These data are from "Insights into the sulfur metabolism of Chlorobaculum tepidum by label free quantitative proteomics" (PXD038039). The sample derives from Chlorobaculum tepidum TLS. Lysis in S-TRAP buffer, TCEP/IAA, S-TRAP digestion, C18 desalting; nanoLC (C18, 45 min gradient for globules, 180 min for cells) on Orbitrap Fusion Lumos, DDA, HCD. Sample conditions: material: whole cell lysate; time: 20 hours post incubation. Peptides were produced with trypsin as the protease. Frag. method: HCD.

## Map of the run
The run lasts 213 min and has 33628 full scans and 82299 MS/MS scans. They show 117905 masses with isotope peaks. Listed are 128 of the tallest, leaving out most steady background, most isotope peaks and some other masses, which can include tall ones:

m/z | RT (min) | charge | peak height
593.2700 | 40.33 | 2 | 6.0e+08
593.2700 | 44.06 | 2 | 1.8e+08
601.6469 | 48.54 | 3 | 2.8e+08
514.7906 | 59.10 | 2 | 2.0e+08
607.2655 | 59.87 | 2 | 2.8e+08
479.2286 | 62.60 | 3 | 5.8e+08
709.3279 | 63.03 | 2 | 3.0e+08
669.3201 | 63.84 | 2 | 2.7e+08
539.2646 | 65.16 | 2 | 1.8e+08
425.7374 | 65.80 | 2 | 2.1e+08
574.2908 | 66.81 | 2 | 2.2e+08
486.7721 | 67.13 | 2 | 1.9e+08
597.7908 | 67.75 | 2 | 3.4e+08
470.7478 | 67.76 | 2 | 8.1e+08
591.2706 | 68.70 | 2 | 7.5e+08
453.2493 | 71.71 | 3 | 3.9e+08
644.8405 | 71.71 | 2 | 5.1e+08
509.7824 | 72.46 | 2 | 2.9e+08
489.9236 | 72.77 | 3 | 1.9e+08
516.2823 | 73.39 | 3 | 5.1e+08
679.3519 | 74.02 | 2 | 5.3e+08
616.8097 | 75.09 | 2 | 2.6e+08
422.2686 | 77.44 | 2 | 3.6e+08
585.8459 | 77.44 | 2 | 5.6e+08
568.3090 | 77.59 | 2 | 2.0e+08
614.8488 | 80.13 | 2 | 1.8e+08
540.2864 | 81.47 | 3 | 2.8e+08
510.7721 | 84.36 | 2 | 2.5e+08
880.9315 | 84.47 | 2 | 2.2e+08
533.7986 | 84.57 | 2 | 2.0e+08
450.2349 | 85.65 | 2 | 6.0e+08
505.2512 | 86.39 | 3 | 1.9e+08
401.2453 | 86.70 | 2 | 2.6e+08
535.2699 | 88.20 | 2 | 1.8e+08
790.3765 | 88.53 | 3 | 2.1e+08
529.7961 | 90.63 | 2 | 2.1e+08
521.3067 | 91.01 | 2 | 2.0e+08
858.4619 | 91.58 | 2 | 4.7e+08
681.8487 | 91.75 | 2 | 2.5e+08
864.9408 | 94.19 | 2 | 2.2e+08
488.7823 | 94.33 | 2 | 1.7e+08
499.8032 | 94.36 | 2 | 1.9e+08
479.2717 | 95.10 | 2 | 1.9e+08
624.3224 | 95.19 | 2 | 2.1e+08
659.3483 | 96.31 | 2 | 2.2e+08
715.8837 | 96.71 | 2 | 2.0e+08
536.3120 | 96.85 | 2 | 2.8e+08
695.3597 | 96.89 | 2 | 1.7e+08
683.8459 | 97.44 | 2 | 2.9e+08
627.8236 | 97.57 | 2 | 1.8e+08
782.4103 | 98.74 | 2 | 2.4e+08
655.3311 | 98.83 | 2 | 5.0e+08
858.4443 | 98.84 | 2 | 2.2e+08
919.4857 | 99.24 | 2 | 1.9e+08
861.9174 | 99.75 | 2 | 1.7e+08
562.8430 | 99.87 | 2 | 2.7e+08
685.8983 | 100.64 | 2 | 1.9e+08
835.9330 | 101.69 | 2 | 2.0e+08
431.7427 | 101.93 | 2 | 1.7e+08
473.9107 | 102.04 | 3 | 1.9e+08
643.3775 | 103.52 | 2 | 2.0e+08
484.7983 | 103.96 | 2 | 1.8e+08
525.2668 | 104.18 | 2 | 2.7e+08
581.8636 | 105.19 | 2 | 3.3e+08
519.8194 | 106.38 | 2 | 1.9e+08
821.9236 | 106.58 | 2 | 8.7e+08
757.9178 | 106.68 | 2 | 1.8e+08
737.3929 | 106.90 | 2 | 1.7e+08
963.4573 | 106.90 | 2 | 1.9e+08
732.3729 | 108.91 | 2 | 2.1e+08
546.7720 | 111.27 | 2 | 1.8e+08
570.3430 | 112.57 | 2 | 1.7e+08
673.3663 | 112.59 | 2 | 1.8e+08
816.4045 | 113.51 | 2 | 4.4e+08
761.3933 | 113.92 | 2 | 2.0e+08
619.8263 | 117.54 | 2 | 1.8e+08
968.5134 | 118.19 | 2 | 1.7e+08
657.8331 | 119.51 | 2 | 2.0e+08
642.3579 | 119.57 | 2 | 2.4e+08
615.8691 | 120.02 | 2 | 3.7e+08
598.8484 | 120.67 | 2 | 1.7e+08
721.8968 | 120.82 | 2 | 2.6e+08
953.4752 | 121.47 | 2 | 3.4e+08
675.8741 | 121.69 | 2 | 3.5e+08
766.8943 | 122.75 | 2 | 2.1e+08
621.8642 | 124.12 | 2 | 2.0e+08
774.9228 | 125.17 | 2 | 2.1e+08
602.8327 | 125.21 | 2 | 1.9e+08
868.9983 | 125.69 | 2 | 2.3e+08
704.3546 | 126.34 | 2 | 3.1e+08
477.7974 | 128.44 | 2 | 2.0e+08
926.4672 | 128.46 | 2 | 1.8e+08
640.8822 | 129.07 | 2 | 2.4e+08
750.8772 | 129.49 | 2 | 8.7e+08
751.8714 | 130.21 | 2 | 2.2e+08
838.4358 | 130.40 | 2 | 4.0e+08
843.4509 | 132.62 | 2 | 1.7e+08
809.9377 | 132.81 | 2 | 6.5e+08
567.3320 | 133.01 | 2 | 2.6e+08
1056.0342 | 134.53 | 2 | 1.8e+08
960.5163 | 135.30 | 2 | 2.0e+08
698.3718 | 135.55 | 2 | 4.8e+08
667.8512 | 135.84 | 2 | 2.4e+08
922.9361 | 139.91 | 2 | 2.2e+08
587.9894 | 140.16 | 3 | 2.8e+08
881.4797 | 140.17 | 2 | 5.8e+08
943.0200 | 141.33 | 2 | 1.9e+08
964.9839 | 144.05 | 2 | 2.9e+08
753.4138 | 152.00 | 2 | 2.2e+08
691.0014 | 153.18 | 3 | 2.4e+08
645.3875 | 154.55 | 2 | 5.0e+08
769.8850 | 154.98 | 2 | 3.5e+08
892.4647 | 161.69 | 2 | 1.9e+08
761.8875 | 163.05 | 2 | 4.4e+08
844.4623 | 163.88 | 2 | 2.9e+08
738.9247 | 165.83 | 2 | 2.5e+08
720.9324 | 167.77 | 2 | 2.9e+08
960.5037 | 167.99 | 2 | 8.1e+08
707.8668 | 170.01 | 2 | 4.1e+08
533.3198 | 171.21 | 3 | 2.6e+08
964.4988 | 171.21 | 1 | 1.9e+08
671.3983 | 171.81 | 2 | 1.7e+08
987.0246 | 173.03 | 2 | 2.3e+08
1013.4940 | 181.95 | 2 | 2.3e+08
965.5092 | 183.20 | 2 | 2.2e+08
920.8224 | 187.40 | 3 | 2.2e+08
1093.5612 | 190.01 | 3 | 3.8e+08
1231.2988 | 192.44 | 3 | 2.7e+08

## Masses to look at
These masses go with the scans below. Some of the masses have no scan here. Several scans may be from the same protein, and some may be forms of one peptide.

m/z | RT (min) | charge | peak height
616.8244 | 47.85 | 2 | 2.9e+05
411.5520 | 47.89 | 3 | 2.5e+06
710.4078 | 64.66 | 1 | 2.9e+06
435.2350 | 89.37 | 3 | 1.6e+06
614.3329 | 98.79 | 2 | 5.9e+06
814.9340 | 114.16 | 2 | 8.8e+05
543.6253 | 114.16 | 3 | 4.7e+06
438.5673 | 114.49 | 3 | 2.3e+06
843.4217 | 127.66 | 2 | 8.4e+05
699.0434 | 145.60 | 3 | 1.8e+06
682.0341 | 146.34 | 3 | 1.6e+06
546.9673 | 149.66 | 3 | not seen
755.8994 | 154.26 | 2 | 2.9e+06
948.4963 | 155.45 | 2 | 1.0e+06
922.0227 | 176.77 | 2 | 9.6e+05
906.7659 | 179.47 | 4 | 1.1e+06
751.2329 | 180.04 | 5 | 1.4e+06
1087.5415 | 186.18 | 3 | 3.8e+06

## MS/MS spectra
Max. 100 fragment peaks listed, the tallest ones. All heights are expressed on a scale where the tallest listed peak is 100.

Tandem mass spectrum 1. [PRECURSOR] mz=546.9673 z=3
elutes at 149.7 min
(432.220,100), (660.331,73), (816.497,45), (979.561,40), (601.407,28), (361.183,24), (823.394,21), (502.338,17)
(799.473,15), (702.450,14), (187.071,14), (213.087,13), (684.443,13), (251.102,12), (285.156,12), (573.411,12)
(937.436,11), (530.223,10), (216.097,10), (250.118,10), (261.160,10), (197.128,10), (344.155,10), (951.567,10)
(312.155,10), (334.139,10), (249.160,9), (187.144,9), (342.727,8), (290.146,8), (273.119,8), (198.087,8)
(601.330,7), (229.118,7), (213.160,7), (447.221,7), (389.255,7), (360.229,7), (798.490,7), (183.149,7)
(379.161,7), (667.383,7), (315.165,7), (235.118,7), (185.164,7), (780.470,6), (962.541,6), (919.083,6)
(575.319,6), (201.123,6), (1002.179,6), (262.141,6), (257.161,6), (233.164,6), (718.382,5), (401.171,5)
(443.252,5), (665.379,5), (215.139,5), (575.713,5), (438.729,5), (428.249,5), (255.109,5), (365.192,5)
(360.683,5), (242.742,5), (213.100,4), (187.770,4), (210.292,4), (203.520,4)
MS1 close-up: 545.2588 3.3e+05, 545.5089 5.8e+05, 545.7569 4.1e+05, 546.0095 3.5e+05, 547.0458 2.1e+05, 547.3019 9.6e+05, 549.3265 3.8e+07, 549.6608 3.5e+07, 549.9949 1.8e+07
Annotation:
* 290.146 = y(2) +DR
* 361.183 = y(3) +A
* 432.220 = y(4) +A
* 660.331 = y(6) +LD
* 823.394 = y(7) +Y
* 937.436 = y(8) +N
* 389.255 = b(3) +KLF
* 502.338 = b(4) +L
* 601.407 = b(5) +V
* 702.450 = b(6) +T
* 816.497 = b(7) +N
* 979.561 = b(8) +Y
* 273.119 = y(2)-NH3
* 344.155 = y(3)-NH3
* 530.223 = y(5)-NH3
* 684.443 = b(6)-H2O
* 342.727 = b(6)-H2O^2+
* 798.490 = b(7)-H2O
* 799.473 = b(7)-NH3
* 962.541 = b(8)-NH3
* 573.411 = a(5)
* 951.567 = a(8)
* 185.164 = internal-LV-CO
* 187.071 = internal-DA
* 198.087 = internal-TN-H2O
* 201.123 = internal-VT
* 213.160 = internal-LV
* 216.097 = internal-TN
* 229.118 = internal-LD
* 233.164 = internal-LF-CO
* 261.160 = internal-LF
* 315.165 = internal-VTN
* 360.229 = internal-FLV
* 379.161 = internal-TNY
* 428.249 = internal-LVTN
Possible identities:
* KLFLVTNYLDAADR 99%
From: Anthranilate synthase component 1 (trpE, Q8KCH3)

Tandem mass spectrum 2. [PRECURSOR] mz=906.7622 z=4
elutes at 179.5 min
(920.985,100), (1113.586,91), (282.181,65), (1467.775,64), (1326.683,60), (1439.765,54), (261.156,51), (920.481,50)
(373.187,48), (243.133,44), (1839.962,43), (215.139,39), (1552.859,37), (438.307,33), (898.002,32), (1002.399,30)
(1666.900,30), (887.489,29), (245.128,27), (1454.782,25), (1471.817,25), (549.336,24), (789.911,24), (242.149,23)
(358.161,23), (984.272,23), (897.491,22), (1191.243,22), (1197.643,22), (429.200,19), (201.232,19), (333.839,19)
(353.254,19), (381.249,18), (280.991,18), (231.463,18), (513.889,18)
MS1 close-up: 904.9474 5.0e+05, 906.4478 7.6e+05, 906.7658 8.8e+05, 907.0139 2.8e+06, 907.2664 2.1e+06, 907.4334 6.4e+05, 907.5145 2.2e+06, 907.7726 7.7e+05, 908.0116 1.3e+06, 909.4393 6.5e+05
Annotation:
* 887.489 = y(8)
* 1113.586 = y(10) +PE
* 1467.775 = y(13) +PEK
* 1839.962 = y(16) +PFQ
* 920.481 = y(16)^2+
* 358.161 = b(3) +IDE
* 789.911 = y(14)-NH3^2+
* 282.181 = internal-PAL
* 373.187 = internal-PFQ
* 381.249 = internal-LVPA
* 429.200 = internal-DELA
* 438.307 = internal-KPLV
* 920.985 = y(16)^2+ iso1
Possible identities:
* IDELAALLQKPLVPALVPFQPEKPEPVISNTTR 60%
From: Anthranilate synthase component 1 (trpE, Q8KCH3), if the peptide is right

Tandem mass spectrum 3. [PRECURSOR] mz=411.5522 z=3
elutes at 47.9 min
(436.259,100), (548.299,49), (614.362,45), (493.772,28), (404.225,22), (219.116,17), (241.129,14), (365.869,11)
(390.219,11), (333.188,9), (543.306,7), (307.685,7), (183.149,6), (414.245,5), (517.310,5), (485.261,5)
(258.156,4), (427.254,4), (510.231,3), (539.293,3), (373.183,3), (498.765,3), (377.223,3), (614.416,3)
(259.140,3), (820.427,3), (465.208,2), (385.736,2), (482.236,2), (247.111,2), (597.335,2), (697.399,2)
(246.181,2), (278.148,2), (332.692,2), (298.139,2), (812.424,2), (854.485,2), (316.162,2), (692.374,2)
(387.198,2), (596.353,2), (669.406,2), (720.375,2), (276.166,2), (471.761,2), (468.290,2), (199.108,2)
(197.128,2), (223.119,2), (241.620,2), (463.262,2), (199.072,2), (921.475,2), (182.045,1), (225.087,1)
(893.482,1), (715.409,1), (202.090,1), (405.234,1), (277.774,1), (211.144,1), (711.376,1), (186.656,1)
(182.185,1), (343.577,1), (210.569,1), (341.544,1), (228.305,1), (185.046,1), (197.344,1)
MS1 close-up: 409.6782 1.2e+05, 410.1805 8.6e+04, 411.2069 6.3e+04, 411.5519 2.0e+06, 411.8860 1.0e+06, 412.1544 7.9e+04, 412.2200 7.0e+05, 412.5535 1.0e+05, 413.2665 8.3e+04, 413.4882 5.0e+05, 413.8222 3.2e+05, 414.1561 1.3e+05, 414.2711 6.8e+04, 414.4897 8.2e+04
Annotation:
* 276.166 = y(2) +TR
* 333.188 = y(3) +G
* 404.225 = y(4) +A
* 517.310 = y(5) +I
* 614.362 = y(6) +P
* 307.685 = y(6)^2+
* 385.736 = y(7)^2+ +R
* 436.259 = y(8)^2+ +T
* 493.772 = y(9)^2+ +D
* 543.306 = y(10)^2+ +V
* 247.111 = b(2) +M[Oxidation]V
* 258.156 = y(2)-H2O
* 259.140 = y(2)-NH3
* 316.162 = y(3)-NH3
* 387.198 = y(4)-NH3
* 596.353 = y(6)-H2O
* 597.335 = y(6)-NH3
* 377.223 = y(7)-NH3^2+
* 854.485 = y(8)-NH3
* 427.254 = y(8)-H2O^2+
* 485.261 = y(9)-NH3^2+
* 298.139 = b(3)-CH4SO
* 893.482 = b(9)-CH4SO
* 219.116 = a(2)
* 390.219 = p-CH4SO^3+
* 183.149 = internal-PI-CO
* 211.144 = internal-PI
* 373.183 = internal-DTR
* 468.290 = internal-TRPI
Possible identities:
* M[Oxidation]VDTRPIAGTR 99%
From: Anthranilate synthase component 1 (trpE, Q8KCH3)

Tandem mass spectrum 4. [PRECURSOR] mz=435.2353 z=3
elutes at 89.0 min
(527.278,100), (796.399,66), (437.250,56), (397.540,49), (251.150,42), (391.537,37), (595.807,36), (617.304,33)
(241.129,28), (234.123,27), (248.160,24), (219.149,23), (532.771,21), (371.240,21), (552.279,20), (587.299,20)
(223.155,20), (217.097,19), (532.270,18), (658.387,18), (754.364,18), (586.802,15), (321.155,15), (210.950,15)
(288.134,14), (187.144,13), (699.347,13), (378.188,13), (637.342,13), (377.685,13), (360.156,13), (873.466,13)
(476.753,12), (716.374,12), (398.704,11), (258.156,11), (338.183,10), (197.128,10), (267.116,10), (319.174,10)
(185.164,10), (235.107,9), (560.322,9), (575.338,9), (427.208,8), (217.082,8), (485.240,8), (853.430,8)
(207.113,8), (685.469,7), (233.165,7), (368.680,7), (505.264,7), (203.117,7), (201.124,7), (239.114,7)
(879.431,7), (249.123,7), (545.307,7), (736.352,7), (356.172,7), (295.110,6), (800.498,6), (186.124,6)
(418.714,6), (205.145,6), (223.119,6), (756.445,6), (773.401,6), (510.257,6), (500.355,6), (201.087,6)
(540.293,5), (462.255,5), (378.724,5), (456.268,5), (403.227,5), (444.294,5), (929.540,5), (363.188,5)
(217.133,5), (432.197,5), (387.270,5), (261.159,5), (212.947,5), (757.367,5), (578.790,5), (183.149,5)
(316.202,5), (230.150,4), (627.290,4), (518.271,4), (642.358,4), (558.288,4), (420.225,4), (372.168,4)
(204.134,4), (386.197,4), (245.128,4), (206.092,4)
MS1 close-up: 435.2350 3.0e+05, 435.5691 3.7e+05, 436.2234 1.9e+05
Annotation:
* 338.183 = y(2) +YR
* 437.250 = y(3) +V
* 552.279 = y(4) +D
* 699.347 = y(5) +F
* 796.399 = y(6) +P
* 398.704 = y(6)^2+
* 476.753 = y(7)^2+ +R
* 527.278 = y(8)^2+ +T
* 595.807 = y(9)^2+ +H
* 397.540 = y(9)^3+
* 251.150 = b(2) +LH
* 321.155 = y(2)-NH3
* 420.225 = y(3)-NH3
* 518.271 = y(8)-H2O^2+
* 586.802 = y(9)-H2O^2+
* 587.299 = y(9)-NH3^2+
* 223.155 = a(2)
* 360.156 = internal-PFD
Possible identities:
* LHTRPFDVYR 99%
From: Anthranilate synthase component 1 (trpE, Q8KCH3)

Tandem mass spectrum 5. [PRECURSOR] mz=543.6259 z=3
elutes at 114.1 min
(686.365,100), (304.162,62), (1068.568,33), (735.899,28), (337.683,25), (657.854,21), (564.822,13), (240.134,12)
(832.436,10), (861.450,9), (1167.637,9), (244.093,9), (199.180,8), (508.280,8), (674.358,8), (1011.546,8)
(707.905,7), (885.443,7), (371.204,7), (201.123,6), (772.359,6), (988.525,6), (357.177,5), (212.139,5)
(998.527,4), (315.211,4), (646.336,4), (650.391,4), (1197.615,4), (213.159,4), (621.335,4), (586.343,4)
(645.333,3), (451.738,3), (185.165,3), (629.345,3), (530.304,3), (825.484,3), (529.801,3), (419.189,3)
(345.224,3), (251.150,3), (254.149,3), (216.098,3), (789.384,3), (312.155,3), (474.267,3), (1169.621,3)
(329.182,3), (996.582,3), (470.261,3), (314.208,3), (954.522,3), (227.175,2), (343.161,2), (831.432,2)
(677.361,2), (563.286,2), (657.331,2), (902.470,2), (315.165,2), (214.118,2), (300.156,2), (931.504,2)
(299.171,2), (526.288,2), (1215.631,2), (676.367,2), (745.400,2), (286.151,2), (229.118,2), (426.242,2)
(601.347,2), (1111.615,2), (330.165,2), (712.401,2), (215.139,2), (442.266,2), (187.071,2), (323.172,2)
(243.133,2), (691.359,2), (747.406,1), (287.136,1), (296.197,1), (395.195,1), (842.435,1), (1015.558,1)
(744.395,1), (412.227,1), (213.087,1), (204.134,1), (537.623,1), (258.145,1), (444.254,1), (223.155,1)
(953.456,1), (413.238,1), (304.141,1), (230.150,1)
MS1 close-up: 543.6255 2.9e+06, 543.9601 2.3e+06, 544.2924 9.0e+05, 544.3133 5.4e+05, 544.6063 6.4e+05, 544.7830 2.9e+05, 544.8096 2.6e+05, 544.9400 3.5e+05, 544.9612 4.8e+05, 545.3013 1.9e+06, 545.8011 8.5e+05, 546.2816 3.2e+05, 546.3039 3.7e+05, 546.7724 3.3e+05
Annotation:
* 304.162 = y(2) +ER
* 419.189 = y(3) +D
* 674.358 = y(5) +VR
* 337.683 = y(5)^2+
* 789.384 = y(6) +D
* 395.195 = y(6)^2+
* 902.470 = y(7) +L
* 451.738 = y(7)^2+
* 1015.558 = y(8) +L
* 508.280 = y(8)^2+
* 564.822 = y(9)^2+ +I
* 629.345 = y(10)^2+ +E
* 657.854 = y(11)^2+ +G
* 686.365 = y(12)^2+ +G
* 735.899 = y(13)^2+ +V
* 258.145 = b(3) +GTV
* 315.165 = b(4) +G
* 286.151 = y(2)-H2O
* 287.136 = y(2)-NH3
* 657.331 = y(5)-NH3
* 772.359 = y(6)-NH3
* 885.443 = y(7)-NH3
* 998.527 = y(8)-NH3
* 1111.615 = y(9)-NH3
* 677.361 = y(12)-H2O^2+
* 240.134 = b(3)-H2O
* 230.150 = a(3)
* 537.623 = p-H2O^3+
* 187.071 = internal-GE
* 199.180 = internal-IL-CO
* 201.123 = internal-TV
* 214.118 = internal-VGG
* 215.139 = internal-EI-CO
* 227.175 = internal-IL
* 229.118 = internal-LD
* 243.133 = internal-EI
* 244.093 = internal-GGE
* 300.156 = internal-GEI
* 343.161 = internal-VGGE
* 357.177 = internal-GGEI
* 371.204 = internal-DVR
* 413.238 = internal-GEIL
Possible identities:
* GTVGGEILLDVRDER 99%
From: Anthranilate synthase component 1 (trpE, Q8KCH3)

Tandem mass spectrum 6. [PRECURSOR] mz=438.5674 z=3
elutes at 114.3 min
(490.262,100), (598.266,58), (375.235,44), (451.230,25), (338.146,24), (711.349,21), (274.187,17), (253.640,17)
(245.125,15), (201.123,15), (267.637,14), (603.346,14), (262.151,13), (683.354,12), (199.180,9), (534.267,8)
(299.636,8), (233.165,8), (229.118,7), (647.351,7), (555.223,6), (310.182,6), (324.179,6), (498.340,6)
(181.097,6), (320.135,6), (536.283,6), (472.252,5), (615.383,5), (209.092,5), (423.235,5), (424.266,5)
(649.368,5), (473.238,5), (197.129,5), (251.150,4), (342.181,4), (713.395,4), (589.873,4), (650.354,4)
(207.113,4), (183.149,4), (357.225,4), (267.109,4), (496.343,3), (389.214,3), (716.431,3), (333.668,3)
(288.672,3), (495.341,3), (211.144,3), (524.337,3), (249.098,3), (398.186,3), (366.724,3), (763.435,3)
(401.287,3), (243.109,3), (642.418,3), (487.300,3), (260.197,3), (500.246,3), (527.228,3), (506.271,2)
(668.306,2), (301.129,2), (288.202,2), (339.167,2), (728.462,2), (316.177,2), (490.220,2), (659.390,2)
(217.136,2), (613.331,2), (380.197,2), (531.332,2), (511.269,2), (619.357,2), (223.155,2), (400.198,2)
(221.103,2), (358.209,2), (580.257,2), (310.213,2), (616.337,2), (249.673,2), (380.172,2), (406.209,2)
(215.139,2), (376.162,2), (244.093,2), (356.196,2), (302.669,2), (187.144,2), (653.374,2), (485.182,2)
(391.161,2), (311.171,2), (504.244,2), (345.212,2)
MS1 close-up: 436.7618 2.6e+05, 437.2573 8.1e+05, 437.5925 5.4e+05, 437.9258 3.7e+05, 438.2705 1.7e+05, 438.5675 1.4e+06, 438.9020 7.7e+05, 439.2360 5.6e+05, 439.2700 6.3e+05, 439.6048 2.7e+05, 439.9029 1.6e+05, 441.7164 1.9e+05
Annotation:
* 262.151 = y(2) +SR
* 375.235 = y(3) +L
* 490.262 = y(4) +D
* 603.346 = y(5) +I
* 716.431 = y(6) +L
* 338.146 = b(3) +AEH
* 451.230 = b(4) +L
* 598.266 = b(5) +M[Oxidation]
* 299.636 = b(5)^2+
* 711.349 = b(6) +L
* 245.125 = y(2)-NH3
* 357.225 = y(3)-H2O
* 358.209 = y(3)-NH3
* 472.252 = y(4)-H2O
* 473.238 = y(4)-NH3
* 423.235 = y(7)-H2O^2+
* 320.135 = b(3)-H2O
* 534.267 = b(5)-CH4SO
* 580.257 = b(5)-H2O
* 647.351 = b(6)-CH4SO
* 683.354 = a(6)
* 201.123 = internal-LS
* 223.155 = internal-HL-CO
* 229.118 = internal-ID
* 249.098 = internal-EH-H2O
* 251.150 = internal-HL
* 267.109 = internal-EH
* 398.186 = internal-HLM[Oxidation]
* 511.269 = internal-HLM[Oxidation]L
* 527.228 = internal-EHLM[Oxidation]
Possible identities:
* AEHLM[Oxidation]LIDLSR 99%
From: Anthranilate synthase component 1 (trpE, Q8KCH3)

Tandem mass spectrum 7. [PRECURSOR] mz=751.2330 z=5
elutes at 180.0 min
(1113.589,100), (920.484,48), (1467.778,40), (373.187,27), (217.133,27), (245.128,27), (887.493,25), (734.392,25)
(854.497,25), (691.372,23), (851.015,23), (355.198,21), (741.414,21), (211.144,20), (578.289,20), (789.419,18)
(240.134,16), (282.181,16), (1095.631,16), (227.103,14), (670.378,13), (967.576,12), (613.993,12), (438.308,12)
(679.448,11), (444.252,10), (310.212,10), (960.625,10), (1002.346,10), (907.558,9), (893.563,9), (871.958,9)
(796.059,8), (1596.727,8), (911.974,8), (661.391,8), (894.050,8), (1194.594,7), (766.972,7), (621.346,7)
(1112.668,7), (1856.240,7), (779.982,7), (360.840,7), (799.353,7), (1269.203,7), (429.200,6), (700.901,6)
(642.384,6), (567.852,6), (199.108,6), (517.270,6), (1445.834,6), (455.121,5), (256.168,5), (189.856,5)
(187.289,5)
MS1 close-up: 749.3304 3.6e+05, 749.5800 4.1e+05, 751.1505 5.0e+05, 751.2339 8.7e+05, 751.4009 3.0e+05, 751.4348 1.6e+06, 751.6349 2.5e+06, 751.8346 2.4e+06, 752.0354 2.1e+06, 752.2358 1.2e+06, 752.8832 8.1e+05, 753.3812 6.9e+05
Annotation:
* 578.289 = y(5)
* 691.372 = y(6) +I
* 887.493 = y(8) +PV
* 444.252 = y(8)^2+
* 1113.589 = y(10) +PE
* 621.346 = y(11)^2+ +K
* 1467.778 = y(13) +PE
* 734.392 = y(13)^2+
* 871.958 = y(15)^2+ +FQ
* 920.484 = y(16)^2+ +P
* 613.993 = y(16)^3+
* 670.378 = b(6)
* 741.414 = b(7) +A
* 854.497 = b(8) +L
* 967.576 = b(9) +L
* 1095.631 = b(10) +Q
* 766.972 = b(14)^2+
* 851.015 = b(16)^2+ +PA
* 907.558 = b(17)^2+ +L
* 789.419 = y(14)-H2O^2+
* 911.974 = y(16)-NH3^2+
* 642.384 = a(6)
* 199.108 = internal-PE-CO
* 211.144 = internal-PL
* 217.133 = internal-PF-CO
* 227.103 = internal-PE
* 245.128 = internal-PF
* 256.168 = internal-LAA
* 282.181 = internal-PAL
* 310.212 = internal-PLV
* 355.198 = internal-PEK
* 373.187 = internal-PFQ
* 429.200 = internal-DELA
* 438.308 = internal-KPLV
Possible identities:
* KIDELAALLQKPLVPALVPFQPEKPEPVISNTTR 90%
From: Anthranilate synthase component 1 (trpE, Q8KCH3)

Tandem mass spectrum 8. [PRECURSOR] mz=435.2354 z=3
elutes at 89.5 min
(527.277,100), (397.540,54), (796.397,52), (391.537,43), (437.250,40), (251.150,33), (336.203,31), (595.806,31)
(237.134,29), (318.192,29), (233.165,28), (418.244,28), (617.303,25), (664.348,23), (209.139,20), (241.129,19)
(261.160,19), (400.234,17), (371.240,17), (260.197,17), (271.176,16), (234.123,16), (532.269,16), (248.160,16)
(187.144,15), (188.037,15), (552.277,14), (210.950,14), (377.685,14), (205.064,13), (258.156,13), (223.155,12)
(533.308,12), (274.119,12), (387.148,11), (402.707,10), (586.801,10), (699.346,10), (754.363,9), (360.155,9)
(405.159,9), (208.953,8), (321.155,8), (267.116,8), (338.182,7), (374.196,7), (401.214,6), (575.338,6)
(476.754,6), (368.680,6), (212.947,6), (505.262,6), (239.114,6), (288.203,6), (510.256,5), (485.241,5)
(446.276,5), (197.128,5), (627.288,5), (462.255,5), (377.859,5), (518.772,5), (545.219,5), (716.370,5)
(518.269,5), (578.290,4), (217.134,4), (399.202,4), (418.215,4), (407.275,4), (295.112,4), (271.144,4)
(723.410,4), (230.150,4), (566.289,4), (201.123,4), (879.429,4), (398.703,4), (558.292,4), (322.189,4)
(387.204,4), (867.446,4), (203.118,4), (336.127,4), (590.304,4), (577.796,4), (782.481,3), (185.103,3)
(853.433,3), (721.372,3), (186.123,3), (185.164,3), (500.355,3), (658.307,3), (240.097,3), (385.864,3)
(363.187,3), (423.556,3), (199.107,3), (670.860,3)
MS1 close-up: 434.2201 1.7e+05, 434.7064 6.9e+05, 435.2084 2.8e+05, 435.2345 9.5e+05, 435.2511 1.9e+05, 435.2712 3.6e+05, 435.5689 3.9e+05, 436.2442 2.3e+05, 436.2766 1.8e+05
Same precursor as scan 4. Recurring here: scan 4's y(4), y(5), y(6), y(6)^2+, y(7)^2+, y(8)^2+, y(9)^2+ and y(9)^3+.
Annotation:
* 338.182 = y(2) +YR
* 437.250 = y(3) +V
* 552.277 = y(4) +D
* 699.346 = y(5) +F
* 796.397 = y(6) +P
* 398.703 = y(6)^2+
* 476.754 = y(7)^2+ +R
* 527.277 = y(8)^2+ +T
* 595.806 = y(9)^2+ +H
* 397.540 = y(9)^3+
* 251.150 = b(2) +LH
* 867.446 = b(7)
* 321.155 = y(2)-NH3
* 518.269 = y(8)-H2O^2+
* 586.801 = y(9)-H2O^2+
* 223.155 = a(2)
* 360.155 = internal-PFD
* 518.772 = y(8)-H2O^2+ iso1
Possible identities:
* LHTRPFDVYR 99%
From: Anthranilate synthase component 1 (trpE, Q8KCH3)

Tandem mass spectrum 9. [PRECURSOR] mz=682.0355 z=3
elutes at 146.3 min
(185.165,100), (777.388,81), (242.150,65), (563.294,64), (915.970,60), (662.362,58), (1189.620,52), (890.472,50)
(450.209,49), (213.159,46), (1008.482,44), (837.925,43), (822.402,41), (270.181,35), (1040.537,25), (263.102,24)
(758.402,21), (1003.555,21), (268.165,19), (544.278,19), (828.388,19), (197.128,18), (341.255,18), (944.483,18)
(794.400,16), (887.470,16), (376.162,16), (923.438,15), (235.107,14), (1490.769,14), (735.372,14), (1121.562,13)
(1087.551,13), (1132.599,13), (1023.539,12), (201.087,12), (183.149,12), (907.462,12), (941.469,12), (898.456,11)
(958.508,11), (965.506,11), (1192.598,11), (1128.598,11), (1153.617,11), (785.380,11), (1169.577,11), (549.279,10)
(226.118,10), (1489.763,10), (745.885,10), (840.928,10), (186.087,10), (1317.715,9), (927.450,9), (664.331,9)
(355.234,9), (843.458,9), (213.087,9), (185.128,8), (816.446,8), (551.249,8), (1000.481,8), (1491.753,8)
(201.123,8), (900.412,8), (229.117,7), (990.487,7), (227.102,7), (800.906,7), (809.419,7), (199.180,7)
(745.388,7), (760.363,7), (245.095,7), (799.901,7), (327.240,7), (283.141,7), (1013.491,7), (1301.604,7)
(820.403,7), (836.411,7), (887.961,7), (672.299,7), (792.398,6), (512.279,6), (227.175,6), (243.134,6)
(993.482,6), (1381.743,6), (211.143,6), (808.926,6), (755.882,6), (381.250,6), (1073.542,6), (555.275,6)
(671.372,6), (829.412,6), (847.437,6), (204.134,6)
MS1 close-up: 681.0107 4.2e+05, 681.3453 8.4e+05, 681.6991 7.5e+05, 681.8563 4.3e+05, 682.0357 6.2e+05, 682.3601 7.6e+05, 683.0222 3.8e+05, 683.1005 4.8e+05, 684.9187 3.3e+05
Annotation: none
Possible identities: unknown
Some peaks fit a peptide that may have been co-isolated: AVALWSALM[Oxidation]EAGK, charge 2, m/z 681.86; its peaks: y(2) 204.134, b(3) 242.150, b(4) 355.234, y(5) 551.249, y(6) 664.331, y(7) 735.372, y(8) 822.402, y(9) 1008.482, y(10) 1121.562, y(11) 1192.598

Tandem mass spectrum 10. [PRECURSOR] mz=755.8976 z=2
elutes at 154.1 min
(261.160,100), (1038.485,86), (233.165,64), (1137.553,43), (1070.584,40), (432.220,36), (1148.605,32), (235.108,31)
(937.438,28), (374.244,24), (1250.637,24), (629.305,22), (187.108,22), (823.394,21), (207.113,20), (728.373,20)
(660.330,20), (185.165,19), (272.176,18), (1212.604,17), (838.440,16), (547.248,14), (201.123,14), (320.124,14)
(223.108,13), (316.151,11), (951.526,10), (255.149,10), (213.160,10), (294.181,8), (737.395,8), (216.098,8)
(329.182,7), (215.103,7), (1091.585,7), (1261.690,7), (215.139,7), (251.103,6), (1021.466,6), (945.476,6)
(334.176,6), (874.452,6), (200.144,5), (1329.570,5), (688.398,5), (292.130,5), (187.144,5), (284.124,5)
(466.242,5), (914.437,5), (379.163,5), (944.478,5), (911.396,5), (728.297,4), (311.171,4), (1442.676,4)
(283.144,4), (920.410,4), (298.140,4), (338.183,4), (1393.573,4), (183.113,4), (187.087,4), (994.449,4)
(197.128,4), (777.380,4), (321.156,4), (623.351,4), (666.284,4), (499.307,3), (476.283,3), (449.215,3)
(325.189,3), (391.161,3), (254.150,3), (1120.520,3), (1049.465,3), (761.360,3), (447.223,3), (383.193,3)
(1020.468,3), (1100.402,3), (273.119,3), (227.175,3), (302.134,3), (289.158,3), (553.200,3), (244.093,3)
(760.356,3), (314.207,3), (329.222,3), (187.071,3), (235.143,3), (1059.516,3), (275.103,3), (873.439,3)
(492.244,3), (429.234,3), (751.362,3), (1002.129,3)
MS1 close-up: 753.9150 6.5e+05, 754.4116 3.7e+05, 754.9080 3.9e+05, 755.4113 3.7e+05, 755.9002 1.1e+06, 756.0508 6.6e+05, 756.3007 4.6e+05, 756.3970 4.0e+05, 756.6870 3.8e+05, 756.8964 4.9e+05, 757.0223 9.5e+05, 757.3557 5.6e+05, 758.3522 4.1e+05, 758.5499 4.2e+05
Against scan 1, the neutral mass is about 128.10 Da lighter. Shared peaks include that scan's y(4), y(6), y(7) and y(8). Moved by the same mass: scan 1's b(3) to 261.160 (b(2) here), b(4) to 374.244 (b(3) here), b(7) to 688.398 (b(6) here).
Annotation:
* 432.220 = y(4)
* 547.248 = y(5) +D
* 660.330 = y(6) +L
* 823.394 = y(7) +Y
* 937.438 = y(8) +N
* 1038.485 = y(9) +T
* 1137.553 = y(10) +V
* 1250.637 = y(11) +L
* 261.160 = b(2) +LF
* 374.244 = b(3) +L
* 688.398 = b(6) +VTN
* 273.119 = y(2)-NH3
* 920.410 = y(8)-NH3
* 1020.468 = y(9)-H2O
* 1021.466 = y(9)-NH3
* 1120.520 = y(10)-NH3
* 233.165 = a(2)
* 183.113 = internal-VT-H2O
* 185.165 = internal-LV-CO
* 187.071 = internal-DA
* 201.123 = internal-VT
* 213.160 = internal-LV
* 216.098 = internal-TN
* 314.207 = internal-LVT
* 379.163 = internal-TNY
* 492.244 = internal-TNYL
Possible identities:
* LFLVTNYLDAADR 99%
From: Anthranilate synthase component 1 (trpE, Q8KCH3)

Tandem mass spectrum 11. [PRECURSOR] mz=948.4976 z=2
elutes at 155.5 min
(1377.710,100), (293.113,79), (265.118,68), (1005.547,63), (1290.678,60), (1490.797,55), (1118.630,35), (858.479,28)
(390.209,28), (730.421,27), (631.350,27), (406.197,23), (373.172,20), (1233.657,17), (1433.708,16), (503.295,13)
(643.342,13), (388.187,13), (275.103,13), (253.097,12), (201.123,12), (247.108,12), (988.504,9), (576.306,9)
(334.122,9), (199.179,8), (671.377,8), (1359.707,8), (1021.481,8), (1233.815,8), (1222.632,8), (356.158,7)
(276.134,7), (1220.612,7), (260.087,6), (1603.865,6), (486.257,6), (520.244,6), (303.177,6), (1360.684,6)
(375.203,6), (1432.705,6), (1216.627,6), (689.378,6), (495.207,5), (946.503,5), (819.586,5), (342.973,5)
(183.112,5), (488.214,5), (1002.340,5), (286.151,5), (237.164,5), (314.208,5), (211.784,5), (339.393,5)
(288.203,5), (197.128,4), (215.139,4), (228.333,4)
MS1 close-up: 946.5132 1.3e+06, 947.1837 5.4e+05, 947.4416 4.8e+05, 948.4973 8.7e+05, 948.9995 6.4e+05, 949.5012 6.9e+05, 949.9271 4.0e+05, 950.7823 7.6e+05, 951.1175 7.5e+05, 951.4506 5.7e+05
Annotation:
* 303.177 = y(2) +QR
* 390.209 = y(3) +S
* 503.295 = y(4) +I
* 631.350 = y(5) +Q
* 730.421 = y(6) +V
* 858.479 = y(7) +Q
* 1005.547 = y(8) +F
* 1118.630 = y(9) +I
* 1233.657 = y(10) +D
* 1290.678 = y(11) +G
* 1377.710 = y(12) +S
* 1490.797 = y(13) +L
* 1603.865 = y(14) +I
* 293.113 = b(2) +EY
* 406.197 = b(3) +I
* 286.151 = y(2)-NH3
* 1216.627 = y(10)-NH3
* 1359.707 = y(12)-H2O
* 1360.684 = y(12)-NH3
* 275.103 = b(2)-H2O
* 388.187 = b(3)-H2O
* 265.118 = a(2)
* 183.112 = internal-LS-H2O
* 201.123 = internal-LS
* 260.087 = internal-SGD
* 276.134 = internal-FQ
* 314.208 = internal-ILS
* 373.172 = internal-LSGD
* 375.203 = internal-FQV
Possible identities:
* EYILSGDIFQVQISQR 99%
From: Anthranilate synthase component 1 (trpE, Q8KCH3)

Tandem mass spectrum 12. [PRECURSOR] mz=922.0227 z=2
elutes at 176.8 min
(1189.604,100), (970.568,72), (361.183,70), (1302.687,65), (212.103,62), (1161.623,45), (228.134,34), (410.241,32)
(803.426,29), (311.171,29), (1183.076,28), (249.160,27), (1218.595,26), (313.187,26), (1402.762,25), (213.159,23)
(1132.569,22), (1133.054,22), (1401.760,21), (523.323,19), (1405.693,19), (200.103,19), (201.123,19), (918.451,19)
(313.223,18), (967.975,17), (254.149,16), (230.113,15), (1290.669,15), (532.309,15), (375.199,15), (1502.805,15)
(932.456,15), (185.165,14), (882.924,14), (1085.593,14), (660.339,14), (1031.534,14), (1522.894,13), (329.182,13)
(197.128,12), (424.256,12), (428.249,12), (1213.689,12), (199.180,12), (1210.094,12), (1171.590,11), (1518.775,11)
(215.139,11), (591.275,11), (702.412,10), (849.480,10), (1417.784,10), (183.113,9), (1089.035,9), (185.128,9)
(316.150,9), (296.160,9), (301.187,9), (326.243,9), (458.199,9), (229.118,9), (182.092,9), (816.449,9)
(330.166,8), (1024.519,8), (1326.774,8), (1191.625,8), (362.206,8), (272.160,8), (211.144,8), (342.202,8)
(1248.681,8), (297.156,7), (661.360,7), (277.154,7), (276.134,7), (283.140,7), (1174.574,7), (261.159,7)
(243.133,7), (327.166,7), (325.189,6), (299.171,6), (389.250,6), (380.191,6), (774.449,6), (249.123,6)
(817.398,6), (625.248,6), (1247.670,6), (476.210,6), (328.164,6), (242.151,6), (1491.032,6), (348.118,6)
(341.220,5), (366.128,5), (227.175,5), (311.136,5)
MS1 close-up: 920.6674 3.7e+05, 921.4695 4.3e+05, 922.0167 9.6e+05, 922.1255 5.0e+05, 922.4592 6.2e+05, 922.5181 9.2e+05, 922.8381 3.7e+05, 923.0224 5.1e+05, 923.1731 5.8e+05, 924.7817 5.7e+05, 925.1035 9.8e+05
Annotation:
* 362.206 = y(4)
* 532.309 = y(6) +GL
* 702.412 = y(8) +GL
* 849.480 = y(9) +F
* 1247.670 = y(14)
* 1417.784 = y(16) +GL
* 200.103 = b(2) +QA
* 313.187 = b(3) +L
* 182.092 = b(2)-H2O
* 296.160 = b(3)-NH3
* 1248.681 = y(14) iso1
Possible identities:
* QALLGLGNGGLFGLGLGASK 90%
From: Probable peptidoglycan glycosyltransferase FtsW (ftsW, Q8KGD3)
Further peaks fit a co-eluting peptide: IGGLTVLGTIDVISEAER, charge 2, m/z 922.01; its peaks: b(3) 228.134, b(4) 341.220, y(3) 375.199, y(5) 591.275, y(7) 803.426, y(8) 918.451, y(9) 1031.534, y(11) 1189.604, y(12) 1302.687, y(13) 1401.760, y(14) 1502.805

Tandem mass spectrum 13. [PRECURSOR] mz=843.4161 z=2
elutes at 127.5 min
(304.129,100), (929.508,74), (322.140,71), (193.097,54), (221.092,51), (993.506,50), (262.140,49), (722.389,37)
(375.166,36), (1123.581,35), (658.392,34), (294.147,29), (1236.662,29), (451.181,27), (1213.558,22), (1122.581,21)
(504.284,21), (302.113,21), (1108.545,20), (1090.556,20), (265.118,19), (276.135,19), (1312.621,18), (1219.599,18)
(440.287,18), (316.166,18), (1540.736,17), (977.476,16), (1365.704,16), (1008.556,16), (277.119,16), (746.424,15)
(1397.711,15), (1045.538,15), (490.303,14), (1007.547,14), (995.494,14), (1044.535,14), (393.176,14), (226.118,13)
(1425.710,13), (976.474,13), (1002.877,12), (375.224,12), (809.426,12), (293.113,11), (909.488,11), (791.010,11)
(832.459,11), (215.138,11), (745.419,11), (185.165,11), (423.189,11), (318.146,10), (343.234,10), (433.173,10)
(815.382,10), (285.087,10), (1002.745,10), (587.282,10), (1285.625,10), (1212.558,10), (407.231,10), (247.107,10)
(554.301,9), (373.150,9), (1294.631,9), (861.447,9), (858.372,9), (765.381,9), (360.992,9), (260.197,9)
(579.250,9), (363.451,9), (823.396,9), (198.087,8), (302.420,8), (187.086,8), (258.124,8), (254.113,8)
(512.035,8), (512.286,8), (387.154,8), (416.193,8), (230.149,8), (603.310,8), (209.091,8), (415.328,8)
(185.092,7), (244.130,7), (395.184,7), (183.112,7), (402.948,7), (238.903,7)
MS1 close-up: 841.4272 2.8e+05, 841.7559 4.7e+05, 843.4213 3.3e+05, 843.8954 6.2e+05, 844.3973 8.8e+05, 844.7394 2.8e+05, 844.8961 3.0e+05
Annotation:
* 294.147 = y(2) +M[Oxidation]K
* 423.189 = y(3) +E
* 1212.558 = y(10)
* 247.107 = b(2) +VM[Oxidation]
* 318.146 = b(3) +A
* 230.149 = y(2)-CH4SO
* 276.135 = y(2)-H2O
* 277.119 = y(2)-NH3
* 183.112 = b(2)-CH4SO
Possible identities:
* VM[Oxidation]ARVNGSVWFEM[Oxidation]K 90%
From: Uncharacterized protein (CT1322, Q8KCT8)
Further peaks fit a co-eluting peptide: GYTAWDPSSPAFLM[Oxidation]K, charge 2, m/z 843.90; its peaks: b(2) 221.092, b(3) 322.140, b(4) 393.176, y(3) 407.231, b(5) 579.250, y(6) 722.389, y(9) 993.506

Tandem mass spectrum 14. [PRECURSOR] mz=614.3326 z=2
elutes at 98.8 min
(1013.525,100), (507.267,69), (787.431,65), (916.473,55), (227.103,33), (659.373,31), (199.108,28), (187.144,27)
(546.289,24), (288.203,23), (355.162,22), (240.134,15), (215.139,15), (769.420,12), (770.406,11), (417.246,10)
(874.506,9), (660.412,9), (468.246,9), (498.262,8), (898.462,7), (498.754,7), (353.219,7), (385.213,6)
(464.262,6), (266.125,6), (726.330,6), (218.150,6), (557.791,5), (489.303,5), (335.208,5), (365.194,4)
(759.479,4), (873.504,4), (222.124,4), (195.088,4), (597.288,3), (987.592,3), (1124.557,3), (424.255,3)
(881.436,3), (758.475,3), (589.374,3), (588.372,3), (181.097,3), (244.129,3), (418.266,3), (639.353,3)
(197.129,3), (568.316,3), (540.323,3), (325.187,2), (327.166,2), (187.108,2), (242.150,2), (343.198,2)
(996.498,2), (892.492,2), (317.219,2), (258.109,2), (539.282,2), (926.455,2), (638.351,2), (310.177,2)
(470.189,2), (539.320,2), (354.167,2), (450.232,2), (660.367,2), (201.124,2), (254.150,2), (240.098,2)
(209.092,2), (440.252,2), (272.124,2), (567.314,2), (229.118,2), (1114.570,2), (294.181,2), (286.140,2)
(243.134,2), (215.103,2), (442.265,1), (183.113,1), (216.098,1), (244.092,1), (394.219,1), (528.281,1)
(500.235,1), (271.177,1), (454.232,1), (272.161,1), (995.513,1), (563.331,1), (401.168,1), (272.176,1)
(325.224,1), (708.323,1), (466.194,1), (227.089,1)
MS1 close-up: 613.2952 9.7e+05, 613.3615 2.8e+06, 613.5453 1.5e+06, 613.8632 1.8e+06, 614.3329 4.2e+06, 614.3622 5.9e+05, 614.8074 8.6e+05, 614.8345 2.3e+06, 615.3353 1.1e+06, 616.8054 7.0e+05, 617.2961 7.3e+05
Annotation:
* 288.203 = y(2) +IR
* 417.246 = y(3) +E
* 546.289 = y(4) +E
* 659.373 = y(5) +L
* 787.431 = y(6) +Q
* 394.219 = y(6)^2+
* 916.473 = y(7) +E
* 1013.525 = y(8) +P
* 507.267 = y(8)^2+
* 1114.570 = y(9) +T
* 557.791 = y(9)^2+
* 215.139 = b(2) +LT
* 271.177 = y(2)-NH3
* 528.281 = y(4)-H2O
* 769.420 = y(6)-H2O
* 770.406 = y(6)-NH3
* 385.213 = y(6)-H2O^2+
* 898.462 = y(7)-H2O
* 450.232 = y(7)-NH3^2+
* 995.513 = y(8)-H2O
* 996.498 = y(8)-NH3
* 498.262 = y(8)-H2O^2+
* 498.754 = y(8)-NH3^2+
* 197.129 = b(2)-H2O
* 294.181 = b(3)-H2O
* 187.144 = a(2)
* 181.097 = internal-TP-H2O
* 199.108 = internal-TP
* 209.092 = internal-PE-H2O
* 227.103 = internal-PE
* 240.098 = internal-EQ-H2O
* 242.150 = internal-QL
* 243.134 = internal-LE
* 258.109 = internal-EQ
* 355.162 = internal-PEQ
* 468.246 = internal-PEQL
* 500.235 = internal-EQLE
* 597.288 = internal-PEQLE
* 726.330 = internal-PEQLEE
Possible identities:
* LTPEQLEEIR 99%
From: Uncharacterized protein (CT0027, Q8KGE1)
Further peaks fit a co-eluting peptide: GHAVVVTDVGQHQM[Oxidation]WTSQYYK, charge 4, m/z 613.30; its peaks: b(2) 195.088, b(3) 266.125, y(2) 310.177, b(4) 365.194, b(5) 464.262, b(6) 563.331

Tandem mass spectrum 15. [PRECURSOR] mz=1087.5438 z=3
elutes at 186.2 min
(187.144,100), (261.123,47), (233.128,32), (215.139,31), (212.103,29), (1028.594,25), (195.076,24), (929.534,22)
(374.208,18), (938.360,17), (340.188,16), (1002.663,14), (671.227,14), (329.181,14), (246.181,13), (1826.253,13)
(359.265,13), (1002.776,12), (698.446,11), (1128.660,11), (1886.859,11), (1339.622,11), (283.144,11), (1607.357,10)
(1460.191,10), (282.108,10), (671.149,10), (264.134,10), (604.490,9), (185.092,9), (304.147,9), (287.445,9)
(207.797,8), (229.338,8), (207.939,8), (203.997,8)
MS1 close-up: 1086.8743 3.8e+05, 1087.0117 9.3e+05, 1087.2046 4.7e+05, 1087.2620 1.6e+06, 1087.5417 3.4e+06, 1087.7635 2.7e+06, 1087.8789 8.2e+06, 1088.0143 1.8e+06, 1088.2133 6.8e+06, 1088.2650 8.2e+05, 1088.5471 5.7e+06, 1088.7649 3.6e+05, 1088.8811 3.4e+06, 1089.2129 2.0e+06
Annotation:
* 246.181 = y(2) +VK
* 359.265 = y(3) +L
* 698.446 = y(6) +PEL
* 929.534 = y(9) +GSS
* 1028.594 = y(10) +V
* 215.139 = b(2) +TI
* 329.181 = b(3) +N
* 187.144 = a(2)
* 340.188 = internal-PEL
* 374.208 = internal-PYL
Possible identities:
* TINPSPYLYFFDFEDFHVVGSSPELLVK 90%
From: Anthranilate synthase component 1 (trpE, Q8KCH3)

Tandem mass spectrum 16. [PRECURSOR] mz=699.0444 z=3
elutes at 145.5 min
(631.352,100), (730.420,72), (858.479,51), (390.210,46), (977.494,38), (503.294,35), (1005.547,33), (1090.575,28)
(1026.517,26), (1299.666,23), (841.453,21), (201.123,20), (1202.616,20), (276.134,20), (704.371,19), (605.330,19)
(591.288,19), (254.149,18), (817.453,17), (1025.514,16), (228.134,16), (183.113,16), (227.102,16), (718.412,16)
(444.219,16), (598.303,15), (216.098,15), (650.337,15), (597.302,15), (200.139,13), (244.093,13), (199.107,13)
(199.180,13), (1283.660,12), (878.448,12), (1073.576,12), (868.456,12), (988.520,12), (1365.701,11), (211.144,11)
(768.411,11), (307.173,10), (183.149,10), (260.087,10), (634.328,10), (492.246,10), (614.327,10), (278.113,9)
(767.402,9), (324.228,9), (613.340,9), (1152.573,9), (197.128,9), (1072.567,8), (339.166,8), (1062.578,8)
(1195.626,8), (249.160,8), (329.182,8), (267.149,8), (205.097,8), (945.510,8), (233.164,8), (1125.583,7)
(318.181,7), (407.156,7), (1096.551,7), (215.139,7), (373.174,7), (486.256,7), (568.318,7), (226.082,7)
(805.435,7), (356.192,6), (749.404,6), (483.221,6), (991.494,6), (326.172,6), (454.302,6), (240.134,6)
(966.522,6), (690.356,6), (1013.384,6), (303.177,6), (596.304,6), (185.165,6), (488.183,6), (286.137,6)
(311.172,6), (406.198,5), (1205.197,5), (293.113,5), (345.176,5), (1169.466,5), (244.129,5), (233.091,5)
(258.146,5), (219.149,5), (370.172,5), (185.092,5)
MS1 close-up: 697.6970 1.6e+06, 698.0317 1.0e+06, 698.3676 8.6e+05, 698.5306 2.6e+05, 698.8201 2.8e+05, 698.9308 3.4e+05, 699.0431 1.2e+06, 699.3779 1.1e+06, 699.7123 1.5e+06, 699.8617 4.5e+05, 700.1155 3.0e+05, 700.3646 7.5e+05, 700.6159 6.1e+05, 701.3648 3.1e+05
Against scan 11, the neutral mass is about 199.13 Da heavier. Recurring here: scan 11's y(2), y(3), y(4), y(5), y(6), y(7) and y(8). Moved by the same mass: scan 11's b(2) to 492.246 (b(4) here), b(3) to 605.330 (b(5) here).
Annotation:
* 303.177 = y(2) +QR
* 390.210 = y(3) +S
* 503.294 = y(4) +I
* 631.352 = y(5) +Q
* 730.420 = y(6) +V
* 858.479 = y(7) +Q
* 1005.547 = y(8) +F
* 200.139 = b(2) +AK
* 329.182 = b(3) +E
* 492.246 = b(4) +Y
* 605.330 = b(5) +I
* 718.412 = b(6) +L
* 977.494 = b(9) +SGD
* 1090.575 = b(10) +I
* 1365.701 = b(12) +FQ
* 613.340 = y(5)-H2O
* 614.327 = y(5)-NH3
* 307.173 = y(5)-H2O^2+
* 841.453 = y(7)-NH3
* 988.520 = y(8)-NH3
* 183.113 = b(2)-NH3
* 311.172 = b(3)-H2O
* 1072.567 = b(10)-H2O
* 1062.578 = a(10)
* 201.123 = internal-LS
* 216.098 = internal-SQ
* 228.134 = internal-QV
* 240.134 = internal-KE-H2O
* 258.146 = internal-KE
* 260.087 = internal-SGD
* 276.134 = internal-FQ
* 293.113 = internal-EY
* 356.192 = internal-QVQ
* 373.174 = internal-LSGD
* 406.198 = internal-EYI
Possible identities:
* AKEYILSGDIFQVQISQR 99%
From: Anthranilate synthase component 1 (trpE, Q8KCH3)

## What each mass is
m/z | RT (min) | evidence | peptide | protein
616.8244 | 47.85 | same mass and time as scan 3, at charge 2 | M[Oxidation]VDTRPIAGTR | trpE
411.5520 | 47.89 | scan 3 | M[Oxidation]VDTRPIAGTR | trpE
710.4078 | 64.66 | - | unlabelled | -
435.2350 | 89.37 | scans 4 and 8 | LHTRPFDVYR | trpE
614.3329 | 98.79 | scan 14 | LTPEQLEEIR | Uncharacterized protein (Q8KGE1)
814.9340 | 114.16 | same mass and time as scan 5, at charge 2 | GTVGGEILLDVRDER | trpE
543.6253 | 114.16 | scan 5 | GTVGGEILLDVRDER | trpE
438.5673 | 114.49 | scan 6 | AEHLM[Oxidation]LIDLSR | trpE
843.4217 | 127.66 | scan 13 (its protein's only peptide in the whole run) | VM[Oxidation]ARVNGSVWFEM[Oxidation]K | Uncharacterized protein (Q8KCT8) (rests on one peptide)
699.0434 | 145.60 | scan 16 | AKEYILSGDIFQVQISQR | trpE
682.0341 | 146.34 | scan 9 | unlabelled | -
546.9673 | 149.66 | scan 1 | KLFLVTNYLDAADR | trpE
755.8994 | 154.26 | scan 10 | LFLVTNYLDAADR | trpE
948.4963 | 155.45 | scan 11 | EYILSGDIFQVQISQR | trpE
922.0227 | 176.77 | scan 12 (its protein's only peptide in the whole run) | QALLGLGNGGLFGLGLGASK | ftsW (rests on one peptide)
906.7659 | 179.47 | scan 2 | IDELAALLQKPLVPALVPFQPEKPEPVISNTTR (uncertain) | trpE, if the peptide is right
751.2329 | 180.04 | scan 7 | KIDELAALLQKPLVPALVPFQPEKPEPVISNTTR | trpE
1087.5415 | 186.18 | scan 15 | TINPSPYLYFFDFEDFHVVGSSPELLVK | trpE

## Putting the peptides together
- Scans 1, 3, 4, 5, 6, 7, 8, 10, 11, 15 and 16: 10 peptides of Anthranilate synthase component 1 (trpE, Q8KCH3). These scans cover residues 74-88, 179-192, 198-231, 241-258, 263-272, 276-303, 313-323 and 347-357 of its 504 residues. Scan 2 may belong here too.